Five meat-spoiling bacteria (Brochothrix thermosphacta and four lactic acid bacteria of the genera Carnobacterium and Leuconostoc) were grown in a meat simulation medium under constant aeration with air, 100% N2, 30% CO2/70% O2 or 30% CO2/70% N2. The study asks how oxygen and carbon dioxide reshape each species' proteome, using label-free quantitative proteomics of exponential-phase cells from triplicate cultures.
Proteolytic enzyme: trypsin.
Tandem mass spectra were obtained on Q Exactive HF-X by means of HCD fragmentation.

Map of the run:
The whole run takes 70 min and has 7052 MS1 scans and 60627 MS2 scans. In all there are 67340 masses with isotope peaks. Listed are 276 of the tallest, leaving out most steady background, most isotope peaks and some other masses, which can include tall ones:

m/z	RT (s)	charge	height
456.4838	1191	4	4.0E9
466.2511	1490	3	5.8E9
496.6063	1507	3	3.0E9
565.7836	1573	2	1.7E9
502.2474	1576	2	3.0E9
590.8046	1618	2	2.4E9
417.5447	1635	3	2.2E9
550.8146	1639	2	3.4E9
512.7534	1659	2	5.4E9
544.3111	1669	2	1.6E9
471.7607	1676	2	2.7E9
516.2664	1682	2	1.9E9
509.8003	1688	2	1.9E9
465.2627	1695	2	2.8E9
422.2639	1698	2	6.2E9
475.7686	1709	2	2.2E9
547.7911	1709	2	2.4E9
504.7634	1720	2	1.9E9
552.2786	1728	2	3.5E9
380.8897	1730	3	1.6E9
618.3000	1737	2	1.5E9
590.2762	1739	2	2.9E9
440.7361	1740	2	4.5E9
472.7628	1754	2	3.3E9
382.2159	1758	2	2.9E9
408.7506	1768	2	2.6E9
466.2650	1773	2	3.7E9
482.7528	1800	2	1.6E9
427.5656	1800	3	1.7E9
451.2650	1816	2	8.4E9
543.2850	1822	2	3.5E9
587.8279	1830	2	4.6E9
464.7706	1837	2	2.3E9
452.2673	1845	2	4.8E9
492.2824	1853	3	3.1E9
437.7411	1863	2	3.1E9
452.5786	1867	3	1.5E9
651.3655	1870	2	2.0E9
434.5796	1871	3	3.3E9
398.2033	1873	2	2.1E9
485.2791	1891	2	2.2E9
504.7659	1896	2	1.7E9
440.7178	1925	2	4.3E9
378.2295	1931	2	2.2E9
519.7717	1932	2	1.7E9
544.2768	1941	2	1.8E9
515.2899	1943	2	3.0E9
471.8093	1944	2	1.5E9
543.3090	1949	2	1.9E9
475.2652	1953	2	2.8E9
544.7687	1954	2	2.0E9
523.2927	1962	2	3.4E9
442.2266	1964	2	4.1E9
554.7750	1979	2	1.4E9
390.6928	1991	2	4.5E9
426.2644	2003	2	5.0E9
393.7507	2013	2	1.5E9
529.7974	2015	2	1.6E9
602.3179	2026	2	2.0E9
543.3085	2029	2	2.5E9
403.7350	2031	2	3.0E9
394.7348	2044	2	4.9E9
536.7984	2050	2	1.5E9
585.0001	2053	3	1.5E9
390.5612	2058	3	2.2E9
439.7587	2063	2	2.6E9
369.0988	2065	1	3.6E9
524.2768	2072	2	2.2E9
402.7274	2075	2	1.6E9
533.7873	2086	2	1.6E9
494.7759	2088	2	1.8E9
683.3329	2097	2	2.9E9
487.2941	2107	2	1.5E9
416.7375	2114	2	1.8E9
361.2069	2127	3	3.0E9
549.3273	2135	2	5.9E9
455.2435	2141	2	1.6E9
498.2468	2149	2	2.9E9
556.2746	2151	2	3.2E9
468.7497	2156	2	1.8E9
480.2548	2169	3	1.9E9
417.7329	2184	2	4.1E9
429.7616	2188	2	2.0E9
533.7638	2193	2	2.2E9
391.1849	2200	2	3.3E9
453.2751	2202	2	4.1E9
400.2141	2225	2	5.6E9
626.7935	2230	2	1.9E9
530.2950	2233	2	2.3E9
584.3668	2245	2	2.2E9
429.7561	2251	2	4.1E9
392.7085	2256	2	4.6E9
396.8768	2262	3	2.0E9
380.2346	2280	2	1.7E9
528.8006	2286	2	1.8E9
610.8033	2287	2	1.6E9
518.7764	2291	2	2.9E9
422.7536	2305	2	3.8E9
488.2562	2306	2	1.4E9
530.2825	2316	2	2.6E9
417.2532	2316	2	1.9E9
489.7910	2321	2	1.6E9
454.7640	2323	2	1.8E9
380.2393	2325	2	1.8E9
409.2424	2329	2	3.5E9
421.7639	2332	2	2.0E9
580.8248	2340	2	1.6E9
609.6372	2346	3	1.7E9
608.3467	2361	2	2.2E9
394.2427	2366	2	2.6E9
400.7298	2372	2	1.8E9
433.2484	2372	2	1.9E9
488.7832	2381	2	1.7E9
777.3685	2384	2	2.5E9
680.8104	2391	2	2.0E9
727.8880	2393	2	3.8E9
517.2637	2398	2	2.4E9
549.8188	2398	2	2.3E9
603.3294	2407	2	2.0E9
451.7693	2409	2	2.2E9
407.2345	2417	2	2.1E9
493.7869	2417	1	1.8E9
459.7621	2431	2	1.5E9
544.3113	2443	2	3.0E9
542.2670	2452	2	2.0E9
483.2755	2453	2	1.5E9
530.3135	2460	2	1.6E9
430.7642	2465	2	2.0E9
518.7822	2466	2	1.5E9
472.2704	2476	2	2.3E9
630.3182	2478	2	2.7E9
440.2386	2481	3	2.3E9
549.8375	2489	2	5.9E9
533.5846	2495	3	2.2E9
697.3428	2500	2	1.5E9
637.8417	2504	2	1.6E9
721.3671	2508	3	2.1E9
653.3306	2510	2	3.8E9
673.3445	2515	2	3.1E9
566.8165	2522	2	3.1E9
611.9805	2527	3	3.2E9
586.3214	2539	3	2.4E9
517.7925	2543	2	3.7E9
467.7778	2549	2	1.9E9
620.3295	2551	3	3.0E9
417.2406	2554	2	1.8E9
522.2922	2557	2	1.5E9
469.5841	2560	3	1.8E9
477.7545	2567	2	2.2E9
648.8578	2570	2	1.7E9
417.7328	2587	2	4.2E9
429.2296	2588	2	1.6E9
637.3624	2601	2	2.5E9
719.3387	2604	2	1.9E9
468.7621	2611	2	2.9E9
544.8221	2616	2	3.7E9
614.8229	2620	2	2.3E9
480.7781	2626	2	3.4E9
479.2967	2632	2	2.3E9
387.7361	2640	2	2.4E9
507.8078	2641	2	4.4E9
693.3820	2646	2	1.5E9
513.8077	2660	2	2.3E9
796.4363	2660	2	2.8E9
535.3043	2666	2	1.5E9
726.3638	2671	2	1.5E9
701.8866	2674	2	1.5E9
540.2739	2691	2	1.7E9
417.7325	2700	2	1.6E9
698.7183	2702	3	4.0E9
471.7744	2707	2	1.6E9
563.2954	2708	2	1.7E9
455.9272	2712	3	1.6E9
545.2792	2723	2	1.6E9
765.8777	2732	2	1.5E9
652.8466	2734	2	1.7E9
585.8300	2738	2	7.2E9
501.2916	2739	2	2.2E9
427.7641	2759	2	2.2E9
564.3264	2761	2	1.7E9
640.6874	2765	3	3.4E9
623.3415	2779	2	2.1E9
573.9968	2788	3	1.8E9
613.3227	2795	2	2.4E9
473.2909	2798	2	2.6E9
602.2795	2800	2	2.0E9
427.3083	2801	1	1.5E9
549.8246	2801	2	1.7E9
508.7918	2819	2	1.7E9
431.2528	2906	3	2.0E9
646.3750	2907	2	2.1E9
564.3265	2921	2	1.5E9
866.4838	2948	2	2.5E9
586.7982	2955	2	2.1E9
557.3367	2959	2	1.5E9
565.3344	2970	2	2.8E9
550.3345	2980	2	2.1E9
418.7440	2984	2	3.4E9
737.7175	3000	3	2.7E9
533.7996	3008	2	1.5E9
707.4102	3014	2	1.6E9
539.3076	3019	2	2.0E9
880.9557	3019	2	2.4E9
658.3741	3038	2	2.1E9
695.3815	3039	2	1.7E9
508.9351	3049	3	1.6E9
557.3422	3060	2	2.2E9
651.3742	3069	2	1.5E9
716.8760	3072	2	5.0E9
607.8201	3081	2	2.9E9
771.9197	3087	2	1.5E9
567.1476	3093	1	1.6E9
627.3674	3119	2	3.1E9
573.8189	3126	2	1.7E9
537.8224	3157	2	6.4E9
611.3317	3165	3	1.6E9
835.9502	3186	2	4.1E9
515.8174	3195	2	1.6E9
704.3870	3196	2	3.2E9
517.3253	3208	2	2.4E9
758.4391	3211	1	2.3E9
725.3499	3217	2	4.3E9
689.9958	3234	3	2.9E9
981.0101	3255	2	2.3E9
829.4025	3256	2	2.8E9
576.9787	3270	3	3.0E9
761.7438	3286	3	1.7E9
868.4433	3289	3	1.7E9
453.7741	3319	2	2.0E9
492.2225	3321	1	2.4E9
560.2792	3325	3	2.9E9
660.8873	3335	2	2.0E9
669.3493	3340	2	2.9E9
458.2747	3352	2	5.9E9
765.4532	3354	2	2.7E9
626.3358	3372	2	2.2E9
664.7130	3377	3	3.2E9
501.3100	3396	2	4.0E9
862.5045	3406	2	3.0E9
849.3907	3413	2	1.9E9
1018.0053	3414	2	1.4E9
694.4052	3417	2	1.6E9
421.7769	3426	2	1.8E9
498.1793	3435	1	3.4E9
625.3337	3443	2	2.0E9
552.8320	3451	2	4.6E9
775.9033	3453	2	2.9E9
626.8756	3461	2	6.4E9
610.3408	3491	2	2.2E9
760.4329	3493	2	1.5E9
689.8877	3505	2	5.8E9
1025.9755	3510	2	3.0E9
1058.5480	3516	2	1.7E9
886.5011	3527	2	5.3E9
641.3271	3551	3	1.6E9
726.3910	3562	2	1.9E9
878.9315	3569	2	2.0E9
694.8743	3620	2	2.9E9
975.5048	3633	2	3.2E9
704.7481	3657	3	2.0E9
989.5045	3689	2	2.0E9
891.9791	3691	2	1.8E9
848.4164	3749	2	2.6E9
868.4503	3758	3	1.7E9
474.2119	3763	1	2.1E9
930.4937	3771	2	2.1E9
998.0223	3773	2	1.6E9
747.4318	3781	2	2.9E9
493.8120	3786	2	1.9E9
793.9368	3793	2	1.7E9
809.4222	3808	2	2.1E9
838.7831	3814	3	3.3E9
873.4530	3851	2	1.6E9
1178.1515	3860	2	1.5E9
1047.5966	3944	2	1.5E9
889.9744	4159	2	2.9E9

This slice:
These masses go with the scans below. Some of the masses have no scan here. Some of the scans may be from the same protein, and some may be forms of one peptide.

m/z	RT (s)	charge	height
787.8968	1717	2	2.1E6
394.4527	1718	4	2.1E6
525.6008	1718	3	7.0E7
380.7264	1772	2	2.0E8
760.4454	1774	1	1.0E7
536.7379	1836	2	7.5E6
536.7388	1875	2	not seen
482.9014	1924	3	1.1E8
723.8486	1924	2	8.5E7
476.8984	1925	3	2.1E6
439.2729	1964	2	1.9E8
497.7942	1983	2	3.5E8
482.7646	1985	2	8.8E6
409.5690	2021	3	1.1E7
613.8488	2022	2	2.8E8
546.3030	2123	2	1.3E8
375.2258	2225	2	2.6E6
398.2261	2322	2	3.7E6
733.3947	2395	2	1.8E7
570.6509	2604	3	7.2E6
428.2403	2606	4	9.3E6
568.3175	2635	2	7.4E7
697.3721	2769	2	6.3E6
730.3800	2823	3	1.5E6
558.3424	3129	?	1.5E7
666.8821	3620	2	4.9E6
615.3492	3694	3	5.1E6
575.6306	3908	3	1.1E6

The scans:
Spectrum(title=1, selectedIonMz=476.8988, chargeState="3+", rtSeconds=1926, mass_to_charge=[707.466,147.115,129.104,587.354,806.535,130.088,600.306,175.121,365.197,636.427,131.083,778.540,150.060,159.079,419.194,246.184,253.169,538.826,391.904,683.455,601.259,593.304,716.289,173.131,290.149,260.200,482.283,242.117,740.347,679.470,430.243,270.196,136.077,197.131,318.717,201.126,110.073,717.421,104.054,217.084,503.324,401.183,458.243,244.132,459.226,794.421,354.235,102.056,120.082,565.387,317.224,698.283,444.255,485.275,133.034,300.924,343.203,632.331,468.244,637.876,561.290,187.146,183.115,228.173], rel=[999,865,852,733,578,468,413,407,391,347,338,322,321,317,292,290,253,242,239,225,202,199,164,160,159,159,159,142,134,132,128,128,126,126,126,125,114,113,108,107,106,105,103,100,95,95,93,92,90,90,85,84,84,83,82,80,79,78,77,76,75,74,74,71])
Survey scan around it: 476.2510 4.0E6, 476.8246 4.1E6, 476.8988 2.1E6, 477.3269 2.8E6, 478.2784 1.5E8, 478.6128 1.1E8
Fragment ions: immonium E at 102.056, y1 at 175.121, b2 at 228.173, y2 at 290.149, b3 at 343.203, y3-18 at 401.183, y3 at 419.194, b5-17 at 468.244, b5 at 485.275, b6 at 600.306, y5 at 601.259, y6-18 at 698.283, y6 at 716.289
Candidates: {"KVDAADIDE(-18.01)AEDR": "outside chance"}
From: ATP-dependent zinc metalloprotease FtsH (ftsH, A0AB35G1V3), if the peptide is right

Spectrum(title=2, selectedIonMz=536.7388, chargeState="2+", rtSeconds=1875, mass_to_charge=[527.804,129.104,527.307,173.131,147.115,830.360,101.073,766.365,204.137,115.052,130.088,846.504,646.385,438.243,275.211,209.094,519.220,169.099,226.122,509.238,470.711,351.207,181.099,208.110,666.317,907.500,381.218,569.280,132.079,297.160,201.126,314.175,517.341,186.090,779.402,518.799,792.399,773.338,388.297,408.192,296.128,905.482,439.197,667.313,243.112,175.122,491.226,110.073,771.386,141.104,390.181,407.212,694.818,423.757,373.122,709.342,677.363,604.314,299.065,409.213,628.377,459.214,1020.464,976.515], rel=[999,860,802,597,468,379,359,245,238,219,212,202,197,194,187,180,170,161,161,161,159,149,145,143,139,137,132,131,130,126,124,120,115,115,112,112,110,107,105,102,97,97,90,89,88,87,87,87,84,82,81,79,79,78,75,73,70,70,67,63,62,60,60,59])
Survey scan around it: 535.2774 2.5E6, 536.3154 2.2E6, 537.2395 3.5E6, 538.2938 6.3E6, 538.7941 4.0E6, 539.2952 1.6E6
Fragment ions: immonium Q at 101.073, b2 at 115.052, y1-18 at 129.104, y1-17 at 130.088, y1 at 147.115, y2 at 204.137, b3 at 243.112, y3 at 351.207, y4 at 438.243, y9-18(2+) at 470.711, y5 at 569.280, y7-64 at 709.342, y8-64 at 766.365, y7 at 773.338, y8 at 830.360
Candidates: {"GGQGGM(+15.99)MSFGK": "probable"}
From: ATP-dependent zinc metalloprotease FtsH (ftsH, A0AB35G1V3)

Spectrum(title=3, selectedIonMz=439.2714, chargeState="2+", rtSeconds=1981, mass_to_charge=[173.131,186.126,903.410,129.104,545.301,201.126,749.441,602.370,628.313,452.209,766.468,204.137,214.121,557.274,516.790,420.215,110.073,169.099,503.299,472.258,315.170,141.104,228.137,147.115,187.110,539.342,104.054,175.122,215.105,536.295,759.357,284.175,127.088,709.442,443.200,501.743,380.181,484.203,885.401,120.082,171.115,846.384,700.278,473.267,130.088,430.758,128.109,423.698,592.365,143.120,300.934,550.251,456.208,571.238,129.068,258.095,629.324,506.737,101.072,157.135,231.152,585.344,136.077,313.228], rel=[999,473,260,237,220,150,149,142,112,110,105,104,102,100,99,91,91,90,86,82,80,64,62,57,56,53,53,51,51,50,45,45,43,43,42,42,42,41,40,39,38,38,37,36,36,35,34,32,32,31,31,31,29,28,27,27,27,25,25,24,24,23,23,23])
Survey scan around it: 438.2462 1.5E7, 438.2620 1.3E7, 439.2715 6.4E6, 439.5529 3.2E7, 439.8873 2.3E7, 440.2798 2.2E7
Fragment ions: immonium F at 120.082, y1 at 175.122, p-17(2+) at 430.758, y5 at 503.299, y6-17 at 585.344, y6 at 602.370, y7 at 749.441
Candidates: {"KFVSLGAR": "uncertain", "KFVVATGR": "uncertain"}
More than one peptide fits the precursor and some of the fragments.
From: ATP-dependent zinc metalloprotease FtsH (ftsH, A0AB35G1V3), if the peptide is right

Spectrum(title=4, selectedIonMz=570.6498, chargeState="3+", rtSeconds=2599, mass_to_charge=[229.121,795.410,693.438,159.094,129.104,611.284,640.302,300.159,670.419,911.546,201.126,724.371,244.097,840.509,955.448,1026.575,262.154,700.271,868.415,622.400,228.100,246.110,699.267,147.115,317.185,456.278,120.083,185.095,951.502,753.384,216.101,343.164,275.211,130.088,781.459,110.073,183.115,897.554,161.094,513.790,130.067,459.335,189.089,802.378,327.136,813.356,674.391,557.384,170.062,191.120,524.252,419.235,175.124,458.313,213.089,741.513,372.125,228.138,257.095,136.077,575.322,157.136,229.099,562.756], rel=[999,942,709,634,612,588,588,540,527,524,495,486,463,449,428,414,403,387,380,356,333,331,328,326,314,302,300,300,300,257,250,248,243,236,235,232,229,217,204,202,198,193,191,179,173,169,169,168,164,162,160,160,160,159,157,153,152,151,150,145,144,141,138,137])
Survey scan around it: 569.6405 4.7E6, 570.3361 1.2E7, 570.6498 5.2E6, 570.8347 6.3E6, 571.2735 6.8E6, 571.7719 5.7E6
Fragment ions: immonium H at 110.073, immonium Y at 136.077, b2-18 at 185.095, y4 at 458.313, y5 at 557.384, y7 at 741.513, b8-18 at 813.356
Candidates: {"TTAYHEAGHALVGLIR isolated at M+1": "uncertain"}
From: ATP-dependent zinc metalloprotease FtsH (ftsH, A0AB35G1V3), if the peptide is right

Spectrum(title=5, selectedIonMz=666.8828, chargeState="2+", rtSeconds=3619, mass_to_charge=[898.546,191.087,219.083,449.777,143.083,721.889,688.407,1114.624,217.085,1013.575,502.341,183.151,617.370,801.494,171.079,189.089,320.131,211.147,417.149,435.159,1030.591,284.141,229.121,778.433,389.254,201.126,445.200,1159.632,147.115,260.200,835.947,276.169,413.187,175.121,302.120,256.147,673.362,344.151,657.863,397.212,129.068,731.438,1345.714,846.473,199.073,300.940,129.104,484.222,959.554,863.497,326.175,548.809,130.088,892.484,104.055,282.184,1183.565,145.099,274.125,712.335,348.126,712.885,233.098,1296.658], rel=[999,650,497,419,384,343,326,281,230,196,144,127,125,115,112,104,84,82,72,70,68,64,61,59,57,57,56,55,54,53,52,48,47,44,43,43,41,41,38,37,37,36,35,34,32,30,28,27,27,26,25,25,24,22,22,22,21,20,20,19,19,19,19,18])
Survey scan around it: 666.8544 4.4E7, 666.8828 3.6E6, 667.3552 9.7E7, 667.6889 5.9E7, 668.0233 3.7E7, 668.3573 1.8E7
Fragment ions: y1-18 at 129.104, y1-17 at 130.088, y1 at 147.115, y2 at 260.200, y3-18 at 389.254, y5-18 at 617.370, p-18(2+) at 657.863, y7-17 at 846.473, y7 at 863.497
Candidates: {"QELVEVVEFLK": "uncertain"}
From: ATP-dependent zinc metalloprotease FtsH (ftsH, A0AB35G1V3), if the peptide is right

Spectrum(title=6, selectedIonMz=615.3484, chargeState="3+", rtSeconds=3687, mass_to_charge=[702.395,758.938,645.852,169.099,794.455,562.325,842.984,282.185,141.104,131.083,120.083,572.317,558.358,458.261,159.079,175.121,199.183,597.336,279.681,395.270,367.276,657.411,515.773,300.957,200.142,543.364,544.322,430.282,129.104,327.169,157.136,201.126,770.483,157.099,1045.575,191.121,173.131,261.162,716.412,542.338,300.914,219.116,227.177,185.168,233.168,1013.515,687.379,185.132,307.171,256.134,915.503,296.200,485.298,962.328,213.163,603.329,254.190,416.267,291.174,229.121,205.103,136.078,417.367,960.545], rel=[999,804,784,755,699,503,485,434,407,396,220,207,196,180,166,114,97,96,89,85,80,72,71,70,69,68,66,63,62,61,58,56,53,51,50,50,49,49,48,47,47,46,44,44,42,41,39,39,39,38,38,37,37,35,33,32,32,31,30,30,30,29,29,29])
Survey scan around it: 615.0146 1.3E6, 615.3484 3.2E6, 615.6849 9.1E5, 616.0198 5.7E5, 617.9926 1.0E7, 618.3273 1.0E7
Fragment ions: immonium F at 120.083, internal-VG-28 at 129.104, a2 at 131.083, internal-AP-28 at 141.104, internal-VG at 157.099, internal-AI-28 at 157.136, b2 at 159.079, internal-AP at 169.099, y1 at 175.121, internal-AI at 185.132, internal-II-28 at 199.183, internal-ID-28 at 201.126, internal-II at 227.177, internal-ID at 229.121, internal-IF-28 at 233.168, b3 at 256.134, internal-IF at 261.162, y5(2+) at 279.681, internal-PAI at 282.185, b4 at 327.169, internal-PAII at 395.270, y8(2+) at 458.261, y9(2+) at 515.773, internal-PAIIF at 542.338, y5 at 558.358, y15(3+) at 562.325, y10(2+) at 572.317, y11(2+) at 645.852, y12(2+) at 702.395, y13(2+) at 758.938, y14(2+) at 794.455, y15(2+) at 842.984, y9-17 at 1013.515
Candidates: {"SAPAIIFIDEIDAVGRR isolated at M+1": "secure"}
From: ATP-dependent zinc metalloprotease FtsH (ftsH, A0AB35G1V3)

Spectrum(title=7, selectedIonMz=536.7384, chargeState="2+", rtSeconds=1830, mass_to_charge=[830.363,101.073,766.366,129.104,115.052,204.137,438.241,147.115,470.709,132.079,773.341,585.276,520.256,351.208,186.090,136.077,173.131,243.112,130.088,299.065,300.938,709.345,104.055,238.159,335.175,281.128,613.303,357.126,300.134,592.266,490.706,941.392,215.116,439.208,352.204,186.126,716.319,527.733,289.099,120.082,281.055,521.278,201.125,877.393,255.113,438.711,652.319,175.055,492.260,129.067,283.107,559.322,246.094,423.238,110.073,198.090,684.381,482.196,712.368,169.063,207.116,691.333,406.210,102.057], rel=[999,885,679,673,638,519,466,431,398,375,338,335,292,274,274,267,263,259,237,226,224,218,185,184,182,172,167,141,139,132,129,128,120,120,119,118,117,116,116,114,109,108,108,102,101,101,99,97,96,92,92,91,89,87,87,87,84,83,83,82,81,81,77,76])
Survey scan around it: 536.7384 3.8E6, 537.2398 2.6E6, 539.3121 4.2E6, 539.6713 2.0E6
Same precursor as scan 2. A modification may sit on another residue here, which would move the fragments between the two sites. Shared peaks include that scan's b2, b3, y1, y2, y3, y4, y7 and y8.
Fragment ions: immonium Q at 101.073, immonium M at 104.055, b2 at 115.052, immonium F at 120.082, y1-18 at 129.104, y1-17 at 130.088, y1 at 147.115, internal-GQ at 186.090, y2-18 at 186.126, y2 at 204.137, a3 at 215.116, b3 at 243.112, internal-GGM at 246.094, b4-17 at 283.107, b4 at 300.134, y3 at 351.208, y4 at 438.241, y9-18(2+) at 470.709, y5-64 at 521.278, p-18(2+) at 527.733, y5 at 585.276, y6-64 at 652.319, y7-64 at 709.345, y6 at 716.319, y8-64 at 766.366, y7 at 773.341, y8 at 830.363, y9-17 at 941.392
Candidates: {"GGQGGMM(+15.99)SFGK": "probable"}
From: ATP-dependent zinc metalloprotease FtsH (ftsH, A0AB35G1V3)

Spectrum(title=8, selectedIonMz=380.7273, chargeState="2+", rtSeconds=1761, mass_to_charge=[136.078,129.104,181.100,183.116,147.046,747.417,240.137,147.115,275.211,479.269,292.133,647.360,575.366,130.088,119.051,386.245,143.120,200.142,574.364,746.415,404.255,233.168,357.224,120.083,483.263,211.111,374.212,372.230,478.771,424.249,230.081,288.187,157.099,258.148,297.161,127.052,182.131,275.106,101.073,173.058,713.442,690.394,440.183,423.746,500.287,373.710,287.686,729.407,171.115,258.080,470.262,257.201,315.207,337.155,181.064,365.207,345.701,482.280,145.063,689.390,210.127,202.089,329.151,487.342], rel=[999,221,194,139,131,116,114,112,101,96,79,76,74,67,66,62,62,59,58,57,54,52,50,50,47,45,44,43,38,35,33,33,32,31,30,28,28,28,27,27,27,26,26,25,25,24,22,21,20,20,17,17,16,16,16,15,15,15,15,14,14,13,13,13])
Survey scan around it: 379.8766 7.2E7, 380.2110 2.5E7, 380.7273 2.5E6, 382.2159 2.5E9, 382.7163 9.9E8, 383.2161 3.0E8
Fragment ions: immonium Q at 101.073, immonium F at 120.083, y1-18 at 129.104, y1-17 at 130.088, y1 at 147.115, y2-18 at 200.142, a2 at 233.168, y3 at 315.207, y4 at 372.230, y5-17 at 483.263, y5 at 500.287, y6 at 647.360
Candidates: {"IFQGPAK": "probable"}
From: ATP-dependent zinc metalloprotease FtsH (ftsH, A0AB35G1V3)
Another precursor seems to contribute: YQVGDGIEKK (3+), giving y2 at 275.211, b2 at 292.133, y3 at 404.255, y5 at 574.364, y6 at 689.390, y7 at 746.415

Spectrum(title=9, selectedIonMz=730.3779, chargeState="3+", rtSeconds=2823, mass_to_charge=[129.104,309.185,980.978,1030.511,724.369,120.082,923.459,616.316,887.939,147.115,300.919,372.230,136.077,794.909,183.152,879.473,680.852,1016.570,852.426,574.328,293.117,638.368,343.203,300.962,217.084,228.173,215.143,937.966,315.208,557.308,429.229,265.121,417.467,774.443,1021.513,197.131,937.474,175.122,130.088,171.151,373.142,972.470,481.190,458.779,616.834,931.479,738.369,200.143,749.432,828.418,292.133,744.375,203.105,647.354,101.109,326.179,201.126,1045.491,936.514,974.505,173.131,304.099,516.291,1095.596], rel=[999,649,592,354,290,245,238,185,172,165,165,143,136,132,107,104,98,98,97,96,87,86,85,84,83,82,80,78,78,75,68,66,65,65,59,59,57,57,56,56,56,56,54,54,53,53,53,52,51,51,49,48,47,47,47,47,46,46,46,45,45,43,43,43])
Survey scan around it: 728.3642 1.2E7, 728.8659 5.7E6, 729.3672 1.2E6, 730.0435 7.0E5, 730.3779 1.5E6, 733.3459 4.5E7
Fragment ions: a1 at 101.109, immonium F at 120.082, y1-18 at 129.104, y1-17 at 130.088, y1 at 147.115, y2-18 at 200.143, y2-17 at 201.126, b2 at 228.173, y3 at 315.208, b3-17 at 326.179, b3 at 343.203, y4 at 372.230, internal-DAAD at 373.142, y8(2+) at 458.779, y9(2+) at 516.291, y6 at 647.354, y12(2+) at 680.852, p-17(3+) at 724.369, y13(2+) at 738.369, y14(2+) at 794.909, b8 at 828.418, y15(2+) at 852.426, y16(2+) at 887.939, y17(2+) at 923.459, b17(2+) at 937.474, y18-17(2+) at 972.470, y18(2+) at 980.978, b19(2+) at 1021.513, y19(2+) at 1030.511
Candidates: {"KVDAADIDEAEDRIFQGPAK isolated at M+1": "secure"}
From: ATP-dependent zinc metalloprotease FtsH (ftsH, A0AB35G1V3)

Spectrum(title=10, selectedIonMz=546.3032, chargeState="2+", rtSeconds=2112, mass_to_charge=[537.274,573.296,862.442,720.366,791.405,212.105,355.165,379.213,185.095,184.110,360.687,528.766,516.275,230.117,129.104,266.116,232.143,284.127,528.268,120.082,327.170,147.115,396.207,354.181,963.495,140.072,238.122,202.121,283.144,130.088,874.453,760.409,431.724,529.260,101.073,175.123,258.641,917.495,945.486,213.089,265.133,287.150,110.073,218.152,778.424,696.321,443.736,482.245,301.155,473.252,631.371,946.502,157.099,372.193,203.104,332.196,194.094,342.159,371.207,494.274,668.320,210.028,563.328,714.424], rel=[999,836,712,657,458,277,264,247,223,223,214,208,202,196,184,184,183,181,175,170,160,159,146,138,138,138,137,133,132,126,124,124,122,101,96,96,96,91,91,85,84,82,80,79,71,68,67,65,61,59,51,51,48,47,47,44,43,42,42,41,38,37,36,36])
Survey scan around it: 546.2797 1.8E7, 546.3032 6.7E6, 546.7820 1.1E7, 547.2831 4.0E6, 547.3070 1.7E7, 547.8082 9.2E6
Fragment ions: immonium F at 120.082, y1-18 at 129.104, y1-17 at 130.088, y1 at 147.115, y2 at 218.152, y3 at 332.196, b3-17 at 354.181, b3 at 371.207, b6-17(2+) at 372.193, b8(2+) at 473.252, b5 at 631.371, b6 at 760.409, b7 at 874.453, a8 at 917.495, b8 at 945.486
Candidates: {"VRDLFENAK": "probable"}
From: ATP-dependent zinc metalloprotease FtsH (ftsH, A0AB35G1V3)
Another precursor seems to contribute: QTAAFGHFGR (2+), giving b2 at 230.117, y2 at 232.143, b3 at 301.155, y3 at 379.213, y4 at 516.275, y5 at 573.296, y6 at 720.366, y7 at 791.405, y8 at 862.442, y9 at 963.495

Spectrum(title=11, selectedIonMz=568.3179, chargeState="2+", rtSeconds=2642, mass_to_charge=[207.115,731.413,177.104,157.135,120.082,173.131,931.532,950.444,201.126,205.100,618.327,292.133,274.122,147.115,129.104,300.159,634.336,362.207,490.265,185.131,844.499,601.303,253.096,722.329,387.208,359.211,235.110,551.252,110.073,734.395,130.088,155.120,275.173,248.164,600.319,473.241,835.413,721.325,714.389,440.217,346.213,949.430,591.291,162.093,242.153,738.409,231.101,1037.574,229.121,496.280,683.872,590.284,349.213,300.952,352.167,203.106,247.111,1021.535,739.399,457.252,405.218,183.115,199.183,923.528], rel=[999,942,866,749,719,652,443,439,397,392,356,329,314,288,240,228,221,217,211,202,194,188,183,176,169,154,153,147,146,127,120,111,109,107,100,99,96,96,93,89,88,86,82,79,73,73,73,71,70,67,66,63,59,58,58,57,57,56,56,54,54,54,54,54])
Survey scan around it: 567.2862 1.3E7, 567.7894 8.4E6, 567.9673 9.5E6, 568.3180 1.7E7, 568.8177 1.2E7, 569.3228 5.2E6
Fragment ions: immonium F at 120.082, y1-18 at 129.104, y1-17 at 130.088, y1 at 147.115, internal-SI-28 at 173.131, a2 at 177.104, internal-SI-18 at 183.115, internal-SI at 201.126, b2 at 205.100, internal-LQ at 242.153, b3-18 at 274.122, y2 at 275.173, b3 at 292.133, y3 at 362.207, b4-18 at 387.208, b4 at 405.218, y4-17 at 473.241, y4 at 490.265, y5-18 at 600.319, y5-17 at 601.303, y5 at 618.327, y6-17 at 714.389, y6 at 731.413, y7 at 844.499, y8 at 931.532
Candidates: {"GFSILQQSQK": "secure"}
From: ATP-dependent zinc metalloprotease FtsH (ftsH, A0AB35G1V3)
Another precursor seems to contribute: SFTVTENGKEIFTTK (3+), giving b2 at 235.110, y2 at 248.164, y3 at 349.213, y4 at 496.280, y6 at 738.409, y8 at 923.528, y9 at 1037.574

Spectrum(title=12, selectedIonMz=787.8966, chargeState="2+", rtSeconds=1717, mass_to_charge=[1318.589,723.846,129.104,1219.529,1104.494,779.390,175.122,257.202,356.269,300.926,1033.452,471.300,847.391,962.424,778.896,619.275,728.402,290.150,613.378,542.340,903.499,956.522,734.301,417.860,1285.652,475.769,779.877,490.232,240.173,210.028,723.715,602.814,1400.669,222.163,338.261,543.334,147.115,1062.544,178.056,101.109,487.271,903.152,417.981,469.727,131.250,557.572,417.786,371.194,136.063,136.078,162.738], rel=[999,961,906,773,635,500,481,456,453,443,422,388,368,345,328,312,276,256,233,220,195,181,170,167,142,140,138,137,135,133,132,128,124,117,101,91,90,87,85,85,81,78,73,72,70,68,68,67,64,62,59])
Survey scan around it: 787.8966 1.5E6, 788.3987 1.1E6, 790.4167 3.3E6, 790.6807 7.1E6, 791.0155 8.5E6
Fragment ions: a1 at 101.109, y1 at 175.122, b2-17 at 240.173, b2 at 257.202, y2 at 290.150, b3-18 at 338.261, b3 at 356.269, b4 at 471.300, y4 at 490.232, b5 at 542.340, b6 at 613.378, y5 at 619.275, y13(2+) at 723.846, b7 at 728.402, y6 at 734.301, p-18(2+) at 778.896, p-17(2+) at 779.390, y7 at 847.391, b9 at 956.522, y8 at 962.424, y9 at 1033.452, y10 at 1104.494, y11 at 1219.529, b12 at 1285.652, y12 at 1318.589, b13 at 1400.669
Candidates: {"KKVDAADIDEAEDR": "secure"}
From: ATP-dependent zinc metalloprotease FtsH (ftsH, A0AB35G1V3)

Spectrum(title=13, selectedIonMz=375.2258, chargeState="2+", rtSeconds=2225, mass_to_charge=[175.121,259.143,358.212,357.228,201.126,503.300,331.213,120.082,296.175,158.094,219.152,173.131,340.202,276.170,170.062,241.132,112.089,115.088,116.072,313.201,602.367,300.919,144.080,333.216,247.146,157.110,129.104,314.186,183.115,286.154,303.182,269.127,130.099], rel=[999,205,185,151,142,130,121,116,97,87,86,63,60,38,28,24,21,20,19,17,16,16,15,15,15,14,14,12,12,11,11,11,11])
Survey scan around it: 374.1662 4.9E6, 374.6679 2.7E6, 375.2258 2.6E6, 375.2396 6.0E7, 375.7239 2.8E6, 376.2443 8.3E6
Fragment ions: immonium R-17 at 112.089, immonium F at 120.082, y1-18 at 157.110, y1-17 at 158.094, internal-SL-28 at 173.131, y1 at 175.121, internal-SL-18 at 183.115, internal-SL at 201.126, a2 at 219.152, b2 at 247.146, y3-17 at 286.154, y3 at 303.182, y5 at 503.300, y6 at 602.367
Candidates: {"FVSLGAR": "uncertain"}
From: ATP-dependent zinc metalloprotease FtsH (ftsH, A0AB35G1V3), if the peptide is right

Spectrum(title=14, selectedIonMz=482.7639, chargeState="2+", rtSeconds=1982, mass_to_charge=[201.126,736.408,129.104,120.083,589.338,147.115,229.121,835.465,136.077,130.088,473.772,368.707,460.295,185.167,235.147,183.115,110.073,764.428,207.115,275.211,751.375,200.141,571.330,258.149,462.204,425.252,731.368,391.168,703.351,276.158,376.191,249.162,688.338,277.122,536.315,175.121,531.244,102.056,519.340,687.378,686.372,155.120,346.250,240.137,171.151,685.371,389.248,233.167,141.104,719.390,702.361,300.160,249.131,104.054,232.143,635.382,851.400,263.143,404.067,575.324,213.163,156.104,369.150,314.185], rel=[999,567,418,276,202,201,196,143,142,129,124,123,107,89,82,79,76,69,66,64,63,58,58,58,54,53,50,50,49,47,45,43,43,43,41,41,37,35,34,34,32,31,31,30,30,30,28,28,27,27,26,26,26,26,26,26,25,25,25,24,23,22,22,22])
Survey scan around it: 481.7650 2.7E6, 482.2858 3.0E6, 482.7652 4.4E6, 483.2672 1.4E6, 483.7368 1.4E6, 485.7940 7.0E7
Fragment ions: immonium E at 102.056, immonium F at 120.083, y1-18 at 129.104, y1-17 at 130.088, y1 at 147.115, internal-AK at 200.141, a2 at 201.126, b2 at 229.121, y2 at 275.211, internal-FE at 277.122, internal-NAK at 314.185, y3 at 346.250, y6(2+) at 368.707, b3 at 376.191, internal-FEN at 391.168, y7(2+) at 425.252, y4 at 460.295, internal-FENA at 462.204, y5-18 at 571.330, y5 at 589.338, y6 at 736.408
Candidates: {"DLFENAKK": "secure"}
From: ATP-dependent zinc metalloprotease FtsH (ftsH, A0AB35G1V3)

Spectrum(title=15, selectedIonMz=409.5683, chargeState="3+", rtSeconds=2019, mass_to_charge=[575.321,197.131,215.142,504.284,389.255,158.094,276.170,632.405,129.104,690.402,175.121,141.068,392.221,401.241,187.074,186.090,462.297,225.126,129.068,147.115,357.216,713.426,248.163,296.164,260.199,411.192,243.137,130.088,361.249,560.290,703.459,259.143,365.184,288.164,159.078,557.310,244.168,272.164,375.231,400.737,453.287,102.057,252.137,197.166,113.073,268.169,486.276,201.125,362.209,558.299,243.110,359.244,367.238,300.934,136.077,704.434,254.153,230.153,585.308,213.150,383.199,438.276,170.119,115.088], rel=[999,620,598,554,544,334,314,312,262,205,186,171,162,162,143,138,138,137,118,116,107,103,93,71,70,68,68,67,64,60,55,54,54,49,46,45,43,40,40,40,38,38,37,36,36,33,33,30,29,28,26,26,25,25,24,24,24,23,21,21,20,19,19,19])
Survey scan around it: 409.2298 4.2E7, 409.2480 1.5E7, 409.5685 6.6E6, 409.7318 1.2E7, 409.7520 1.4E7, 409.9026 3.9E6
Fragment ions: b2-18(2+) at 113.073, y1-18 at 129.104, y1-17 at 130.088, y1 at 147.115, b5-17(2+) at 254.153, y2 at 260.199, y3-18 at 357.216, y3 at 375.231, b4 at 453.287
Candidates: {"NKPLADNVDLK": "probable"}
From: ATP-dependent zinc metalloprotease FtsH (ftsH, A0AB35G1V3)

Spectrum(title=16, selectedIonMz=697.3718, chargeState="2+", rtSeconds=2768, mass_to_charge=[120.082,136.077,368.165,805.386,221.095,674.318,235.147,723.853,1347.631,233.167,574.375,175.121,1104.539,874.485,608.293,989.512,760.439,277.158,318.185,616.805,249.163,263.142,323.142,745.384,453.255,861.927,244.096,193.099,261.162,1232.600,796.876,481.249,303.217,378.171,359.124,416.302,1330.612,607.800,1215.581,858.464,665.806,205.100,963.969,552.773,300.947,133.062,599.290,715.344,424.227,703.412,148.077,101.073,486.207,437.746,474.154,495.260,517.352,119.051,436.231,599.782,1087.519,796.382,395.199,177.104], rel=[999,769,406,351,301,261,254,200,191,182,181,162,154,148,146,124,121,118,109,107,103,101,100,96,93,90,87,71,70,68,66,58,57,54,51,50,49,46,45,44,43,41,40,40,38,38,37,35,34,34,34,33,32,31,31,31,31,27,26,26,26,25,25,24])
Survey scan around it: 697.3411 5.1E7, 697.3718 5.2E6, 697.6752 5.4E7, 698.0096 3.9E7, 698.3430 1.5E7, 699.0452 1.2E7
Fragment ions: nothing assigned
Candidates: no reliable match

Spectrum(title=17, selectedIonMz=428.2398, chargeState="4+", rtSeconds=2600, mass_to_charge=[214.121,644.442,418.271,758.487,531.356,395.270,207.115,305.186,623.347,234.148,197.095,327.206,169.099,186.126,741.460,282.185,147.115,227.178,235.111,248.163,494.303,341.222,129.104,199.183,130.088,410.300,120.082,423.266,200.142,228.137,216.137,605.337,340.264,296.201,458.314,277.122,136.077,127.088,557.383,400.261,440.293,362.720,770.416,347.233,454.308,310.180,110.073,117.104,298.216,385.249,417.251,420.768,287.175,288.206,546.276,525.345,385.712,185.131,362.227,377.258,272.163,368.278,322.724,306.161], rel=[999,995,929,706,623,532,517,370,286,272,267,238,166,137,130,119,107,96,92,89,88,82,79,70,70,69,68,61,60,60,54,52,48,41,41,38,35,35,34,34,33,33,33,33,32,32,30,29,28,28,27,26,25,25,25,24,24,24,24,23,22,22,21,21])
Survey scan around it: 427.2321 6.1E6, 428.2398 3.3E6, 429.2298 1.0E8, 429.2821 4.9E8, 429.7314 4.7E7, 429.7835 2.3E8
Fragment ions: nothing assigned
Candidates: no confident match

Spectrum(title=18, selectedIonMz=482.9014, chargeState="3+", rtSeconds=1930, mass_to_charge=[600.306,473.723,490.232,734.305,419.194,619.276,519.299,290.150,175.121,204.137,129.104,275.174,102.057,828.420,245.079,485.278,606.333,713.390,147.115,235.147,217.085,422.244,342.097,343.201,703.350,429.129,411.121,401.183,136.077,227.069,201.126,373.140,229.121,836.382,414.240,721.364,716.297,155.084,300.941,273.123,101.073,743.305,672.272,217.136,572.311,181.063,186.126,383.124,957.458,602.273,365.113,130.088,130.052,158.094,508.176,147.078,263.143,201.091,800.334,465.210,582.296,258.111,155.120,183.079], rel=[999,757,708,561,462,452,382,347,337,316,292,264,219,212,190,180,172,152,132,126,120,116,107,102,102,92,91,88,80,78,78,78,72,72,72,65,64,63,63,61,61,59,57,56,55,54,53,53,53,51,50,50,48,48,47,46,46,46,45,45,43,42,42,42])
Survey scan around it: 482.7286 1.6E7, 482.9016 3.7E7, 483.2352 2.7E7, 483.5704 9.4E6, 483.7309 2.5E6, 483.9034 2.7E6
Relative to scan 12, this peptide measures about 128.10 Da lighter. Recurring here: that scan's y1, y2, y4, y5 and y6. Shifted by that mass: scan 12's b4 to 343.201 (b3 here), b5 to 414.240 (b4 here), b6 to 485.278 (b5 here), b7 to 600.306 (b6 here), b9 to 828.420 (b8 here).
Fragment ions: immonium E at 102.057, y1-17 at 158.094, y1 at 175.121, internal-EA-18 at 183.079, internal-EA at 201.091, internal-DI-28 at 201.126, internal-DE-28 at 217.085, internal-DE-18 at 227.069, internal-DI at 229.121, internal-DE at 245.079, internal-DAA at 258.111, y2-17 at 273.123, y2 at 290.150, b3 at 343.201, internal-DAAD at 373.140, y3-18 at 401.183, b4 at 414.240, y3 at 419.194, b5 at 485.278, y4 at 490.232, a6 at 572.311, b6-18 at 582.296, b6 at 600.306, y5 at 619.276, b7 at 713.390, y6-18 at 716.297, y6 at 734.305, b8 at 828.420, b9 at 957.458
Candidates: {"KVDAADIDEAEDR": "secure"}
From: ATP-dependent zinc metalloprotease FtsH (ftsH, A0AB35G1V3)

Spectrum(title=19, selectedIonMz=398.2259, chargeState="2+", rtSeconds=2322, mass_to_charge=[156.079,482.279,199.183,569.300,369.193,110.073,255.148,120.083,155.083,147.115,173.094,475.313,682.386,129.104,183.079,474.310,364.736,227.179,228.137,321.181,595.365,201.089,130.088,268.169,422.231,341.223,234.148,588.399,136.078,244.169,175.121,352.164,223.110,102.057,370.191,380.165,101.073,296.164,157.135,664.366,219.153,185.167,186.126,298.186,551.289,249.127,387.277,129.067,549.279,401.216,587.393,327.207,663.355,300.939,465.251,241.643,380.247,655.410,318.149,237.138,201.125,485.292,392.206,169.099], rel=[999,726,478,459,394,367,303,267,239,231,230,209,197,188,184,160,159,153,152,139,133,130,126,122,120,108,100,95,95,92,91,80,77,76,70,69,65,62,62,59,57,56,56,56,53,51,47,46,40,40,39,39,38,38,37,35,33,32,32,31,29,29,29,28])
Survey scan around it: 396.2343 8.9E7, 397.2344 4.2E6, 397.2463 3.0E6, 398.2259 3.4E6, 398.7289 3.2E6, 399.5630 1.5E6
Fragment ions: a1 at 102.057, immonium H at 110.073, y1 at 156.079, a2 at 173.094, b2-18 at 183.079, internal-IL-28 at 199.183, b2 at 201.089, internal-IL at 227.179, internal-LN at 228.137, y2-18 at 237.138, y4(2+) at 241.643, y2 at 255.148, b3-18 at 296.164, y5(2+) at 298.186, internal-LNV at 327.207, internal-ILN at 341.223, y3-17 at 352.164, y3 at 369.193, y4-17 at 465.251, y4 at 482.279, y5 at 595.365
Candidates: {"EAILNVH": "secure"}
From: ATP-dependent zinc metalloprotease FtsH (ftsH, A0AB35G1V3)

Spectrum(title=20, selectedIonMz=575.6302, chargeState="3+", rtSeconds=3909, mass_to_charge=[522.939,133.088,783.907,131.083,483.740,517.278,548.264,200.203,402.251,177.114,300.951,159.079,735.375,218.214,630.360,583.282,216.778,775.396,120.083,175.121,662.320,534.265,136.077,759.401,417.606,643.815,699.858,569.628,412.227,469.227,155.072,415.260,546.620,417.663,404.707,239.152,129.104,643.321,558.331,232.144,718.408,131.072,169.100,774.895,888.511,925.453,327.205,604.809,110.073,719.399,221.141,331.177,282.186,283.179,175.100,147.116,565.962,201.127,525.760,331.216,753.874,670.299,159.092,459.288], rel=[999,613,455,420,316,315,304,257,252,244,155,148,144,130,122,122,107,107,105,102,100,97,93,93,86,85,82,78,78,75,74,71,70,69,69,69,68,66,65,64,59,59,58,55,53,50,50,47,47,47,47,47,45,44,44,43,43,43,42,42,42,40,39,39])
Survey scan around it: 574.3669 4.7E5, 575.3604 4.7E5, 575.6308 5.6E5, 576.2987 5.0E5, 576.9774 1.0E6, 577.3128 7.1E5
Fragment ions: immonium F at 120.083, a2 at 131.083, b2 at 159.079, y1 at 175.121, y2 at 232.144, internal-PAI at 282.186, y3 at 331.216, y4 at 402.251, y5 at 517.278, y14(3+) at 522.939, y15(3+) at 546.620, p-18(3+) at 569.628, y6 at 630.360, y11(2+) at 643.321, y12(2+) at 699.858, y13(2+) at 735.375, y7 at 759.401, y14-18(2+) at 774.895, y14-17(2+) at 775.396, y14(2+) at 783.907
Candidates: {"SAPAIIFIDEIDAVGR and a calcium ion in place of two protons (+37.947 Da), position not fixed by the fragments": "probable"}
From: ATP-dependent zinc metalloprotease FtsH (ftsH, A0AB35G1V3)

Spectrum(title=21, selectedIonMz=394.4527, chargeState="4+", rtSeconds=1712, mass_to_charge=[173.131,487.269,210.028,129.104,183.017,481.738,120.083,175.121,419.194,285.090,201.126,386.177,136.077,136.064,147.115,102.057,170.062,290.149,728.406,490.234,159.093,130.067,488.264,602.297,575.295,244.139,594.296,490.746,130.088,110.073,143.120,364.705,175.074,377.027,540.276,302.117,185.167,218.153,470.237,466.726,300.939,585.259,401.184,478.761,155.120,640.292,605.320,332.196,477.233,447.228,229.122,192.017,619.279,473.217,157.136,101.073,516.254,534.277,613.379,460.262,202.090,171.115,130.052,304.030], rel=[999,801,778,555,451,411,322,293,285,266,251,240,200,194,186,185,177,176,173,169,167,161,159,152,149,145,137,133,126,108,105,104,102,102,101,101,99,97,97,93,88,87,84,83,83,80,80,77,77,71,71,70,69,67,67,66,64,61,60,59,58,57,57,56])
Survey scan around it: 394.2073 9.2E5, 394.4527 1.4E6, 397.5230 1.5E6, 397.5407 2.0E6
The same neutral mass as scan 12, in a different charge state and at about the same time. The peaks in common include scan 12's b6, b7, y1, y2, y4 and y5.
Fragment ions: immonium E at 102.057, b2(2+) at 129.104, y1 at 175.121, y2 at 290.149, b7(2+) at 364.705, y3-18 at 401.184, y3 at 419.194, b9(2+) at 478.761, y4 at 490.234, b10-18(2+) at 534.277, b6 at 613.379, y5 at 619.279, b7 at 728.406
Candidates: {"KKVDAADIDEAEDR": "secure"}
From: ATP-dependent zinc metalloprotease FtsH (ftsH, A0AB35G1V3)

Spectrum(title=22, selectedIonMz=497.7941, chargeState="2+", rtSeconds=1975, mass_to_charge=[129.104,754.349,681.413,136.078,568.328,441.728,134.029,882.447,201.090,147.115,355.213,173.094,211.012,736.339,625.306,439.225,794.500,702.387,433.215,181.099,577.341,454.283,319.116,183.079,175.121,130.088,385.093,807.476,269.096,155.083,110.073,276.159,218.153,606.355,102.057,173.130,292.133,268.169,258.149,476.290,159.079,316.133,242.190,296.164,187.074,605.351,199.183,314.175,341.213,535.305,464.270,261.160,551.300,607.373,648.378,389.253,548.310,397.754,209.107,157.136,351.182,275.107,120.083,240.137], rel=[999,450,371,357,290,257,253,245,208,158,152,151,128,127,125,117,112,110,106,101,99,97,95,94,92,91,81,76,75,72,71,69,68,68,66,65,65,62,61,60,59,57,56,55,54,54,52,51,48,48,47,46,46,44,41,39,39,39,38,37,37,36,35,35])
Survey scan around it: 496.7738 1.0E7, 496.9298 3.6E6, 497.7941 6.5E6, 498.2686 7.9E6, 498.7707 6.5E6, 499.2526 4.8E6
Compared with scan 19, the neutral mass is about 199.14 Da heavier. Shared peaks include scan 19's b2. Moved by the same mass, divided by the ion's charge: that scan's y1 to 355.213 (y3 here), y2 to 454.283 (y4 here), y3 to 568.328 (y5 here), y4 to 681.413 (y6 here), y4(2+) to 341.213 (y6(2+) here).
Fragment ions: a1 at 102.057, immonium H at 110.073, y1-18 at 129.104, y1-17 at 130.088, y1 at 147.115, a2 at 173.094, b2-18 at 183.079, b2 at 201.090, y2 at 218.153, b3-18 at 296.164, b3 at 314.175, y6(2+) at 341.213, internal-NVH at 351.182, y3 at 355.213, y7(2+) at 397.754, y4 at 454.283, internal-LNVH at 464.270, y5-17 at 551.300, y5 at 568.328, y6 at 681.413, y7 at 794.500
Candidates: {"EAILNVHAK": "secure"}
From: ATP-dependent zinc metalloprotease FtsH (ftsH, A0AB35G1V3)

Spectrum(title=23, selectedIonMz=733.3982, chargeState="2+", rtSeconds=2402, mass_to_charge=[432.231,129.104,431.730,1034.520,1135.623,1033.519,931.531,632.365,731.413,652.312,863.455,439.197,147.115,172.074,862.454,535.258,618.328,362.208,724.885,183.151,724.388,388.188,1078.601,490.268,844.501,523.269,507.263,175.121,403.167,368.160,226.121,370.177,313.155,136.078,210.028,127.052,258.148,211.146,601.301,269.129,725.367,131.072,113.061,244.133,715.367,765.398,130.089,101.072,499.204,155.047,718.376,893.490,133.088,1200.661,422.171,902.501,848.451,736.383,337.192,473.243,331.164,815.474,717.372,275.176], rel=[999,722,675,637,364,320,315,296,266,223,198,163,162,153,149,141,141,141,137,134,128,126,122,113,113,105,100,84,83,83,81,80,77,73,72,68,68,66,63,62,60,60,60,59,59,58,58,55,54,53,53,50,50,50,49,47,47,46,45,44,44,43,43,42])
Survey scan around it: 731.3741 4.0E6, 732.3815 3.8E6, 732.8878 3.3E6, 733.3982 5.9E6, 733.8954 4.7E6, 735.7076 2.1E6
Compared with scan 11, the neutral mass is about 330.16 Da heavier. Recurring here: scan 11's y1, y2, y3, y4, y5, y6, y7 and y8. Moved by the same mass: scan 11's b2 to 535.258 (b5 here).
Fragment ions: immonium Q at 101.072, y1-18 at 129.104, y1-17 at 130.089, y1 at 147.115, y2-17 at 258.148, y2 at 275.176, b3-18 at 313.155, b3 at 331.164, y3 at 362.208, b4-18 at 370.177, b4 at 388.188, y4-17 at 473.243, y4 at 490.268, a5 at 507.263, b5 at 535.258, y5-17 at 601.301, y5 at 618.328, y11(2+) at 632.365, b7-18 at 717.372, p-18(2+) at 724.388, p-17(2+) at 724.885, y6 at 731.413, y7 at 844.501, y8 at 931.531, y9 at 1078.601, y10 at 1135.623
Candidates: {"SDKGFSILQQSQK": "secure"}
From: ATP-dependent zinc metalloprotease FtsH (ftsH, A0AB35G1V3)

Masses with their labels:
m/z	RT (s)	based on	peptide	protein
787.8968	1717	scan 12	KKVDAADIDEAEDR	ftsH
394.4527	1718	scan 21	KKVDAADIDEAEDR	ftsH
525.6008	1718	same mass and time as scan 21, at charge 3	KKVDAADIDEAEDR	ftsH
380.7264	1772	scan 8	IFQGPAK	ftsH
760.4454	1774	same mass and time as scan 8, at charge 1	IFQGPAK	ftsH
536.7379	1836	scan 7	GGQGGMM(+15.99)SFGK	ftsH
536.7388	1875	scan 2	GGQGGM(+15.99)MSFGK	ftsH
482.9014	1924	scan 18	KVDAADIDEAEDR	ftsH
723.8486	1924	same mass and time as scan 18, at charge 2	KVDAADIDEAEDR	ftsH
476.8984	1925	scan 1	KVDAADIDE(-18.01)AEDR (only a guess)	ftsH, if the peptide is right
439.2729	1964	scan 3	KFVSLGAR (only a guess)	ftsH, if the peptide is right
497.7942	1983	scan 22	EAILNVHAK	ftsH
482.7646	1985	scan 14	DLFENAKK	ftsH
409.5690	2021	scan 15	NKPLADNVDLK	ftsH
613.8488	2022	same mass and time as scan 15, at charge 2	NKPLADNVDLK	ftsH
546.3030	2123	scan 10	VRDLFENAK	ftsH
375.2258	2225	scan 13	FVSLGAR (uncertain)	ftsH, if the peptide is right
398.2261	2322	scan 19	EAILNVH	ftsH
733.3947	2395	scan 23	SDKGFSILQQSQK	ftsH
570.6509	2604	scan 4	TTAYHEAGHALVGLIR isolated at M+1 (uncertain)	ftsH, if the peptide is right
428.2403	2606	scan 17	not assigned	-
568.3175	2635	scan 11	GFSILQQSQK	ftsH
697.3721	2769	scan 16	not assigned	-
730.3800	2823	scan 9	KVDAADIDEAEDRIFQGPAK isolated at M+1	ftsH
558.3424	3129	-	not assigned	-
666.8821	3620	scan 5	QELVEVVEFLK (uncertain)	ftsH, if the peptide is right
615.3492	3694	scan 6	SAPAIIFIDEIDAVGRR isolated at M+1	ftsH
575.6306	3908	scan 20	SAPAIIFIDEIDAVGR with a calcium ion in place of two protons (+37.947 Da); the site is not settled	ftsH

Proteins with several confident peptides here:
- Scans 2, 6, 7, 8, 9, 10, 11, 12, 14, 15, 18, 19, 20, 21, 22 and 23: 14 peptides of ATP-dependent zinc metalloprotease FtsH (ftsH, A0AB35G1V3). These scans cover residues 81-93, 161-171, 268-294, 363-382 and 413-433 of its 694 residues. Scans 1, 3, 4, 5 and 13 may belong here too.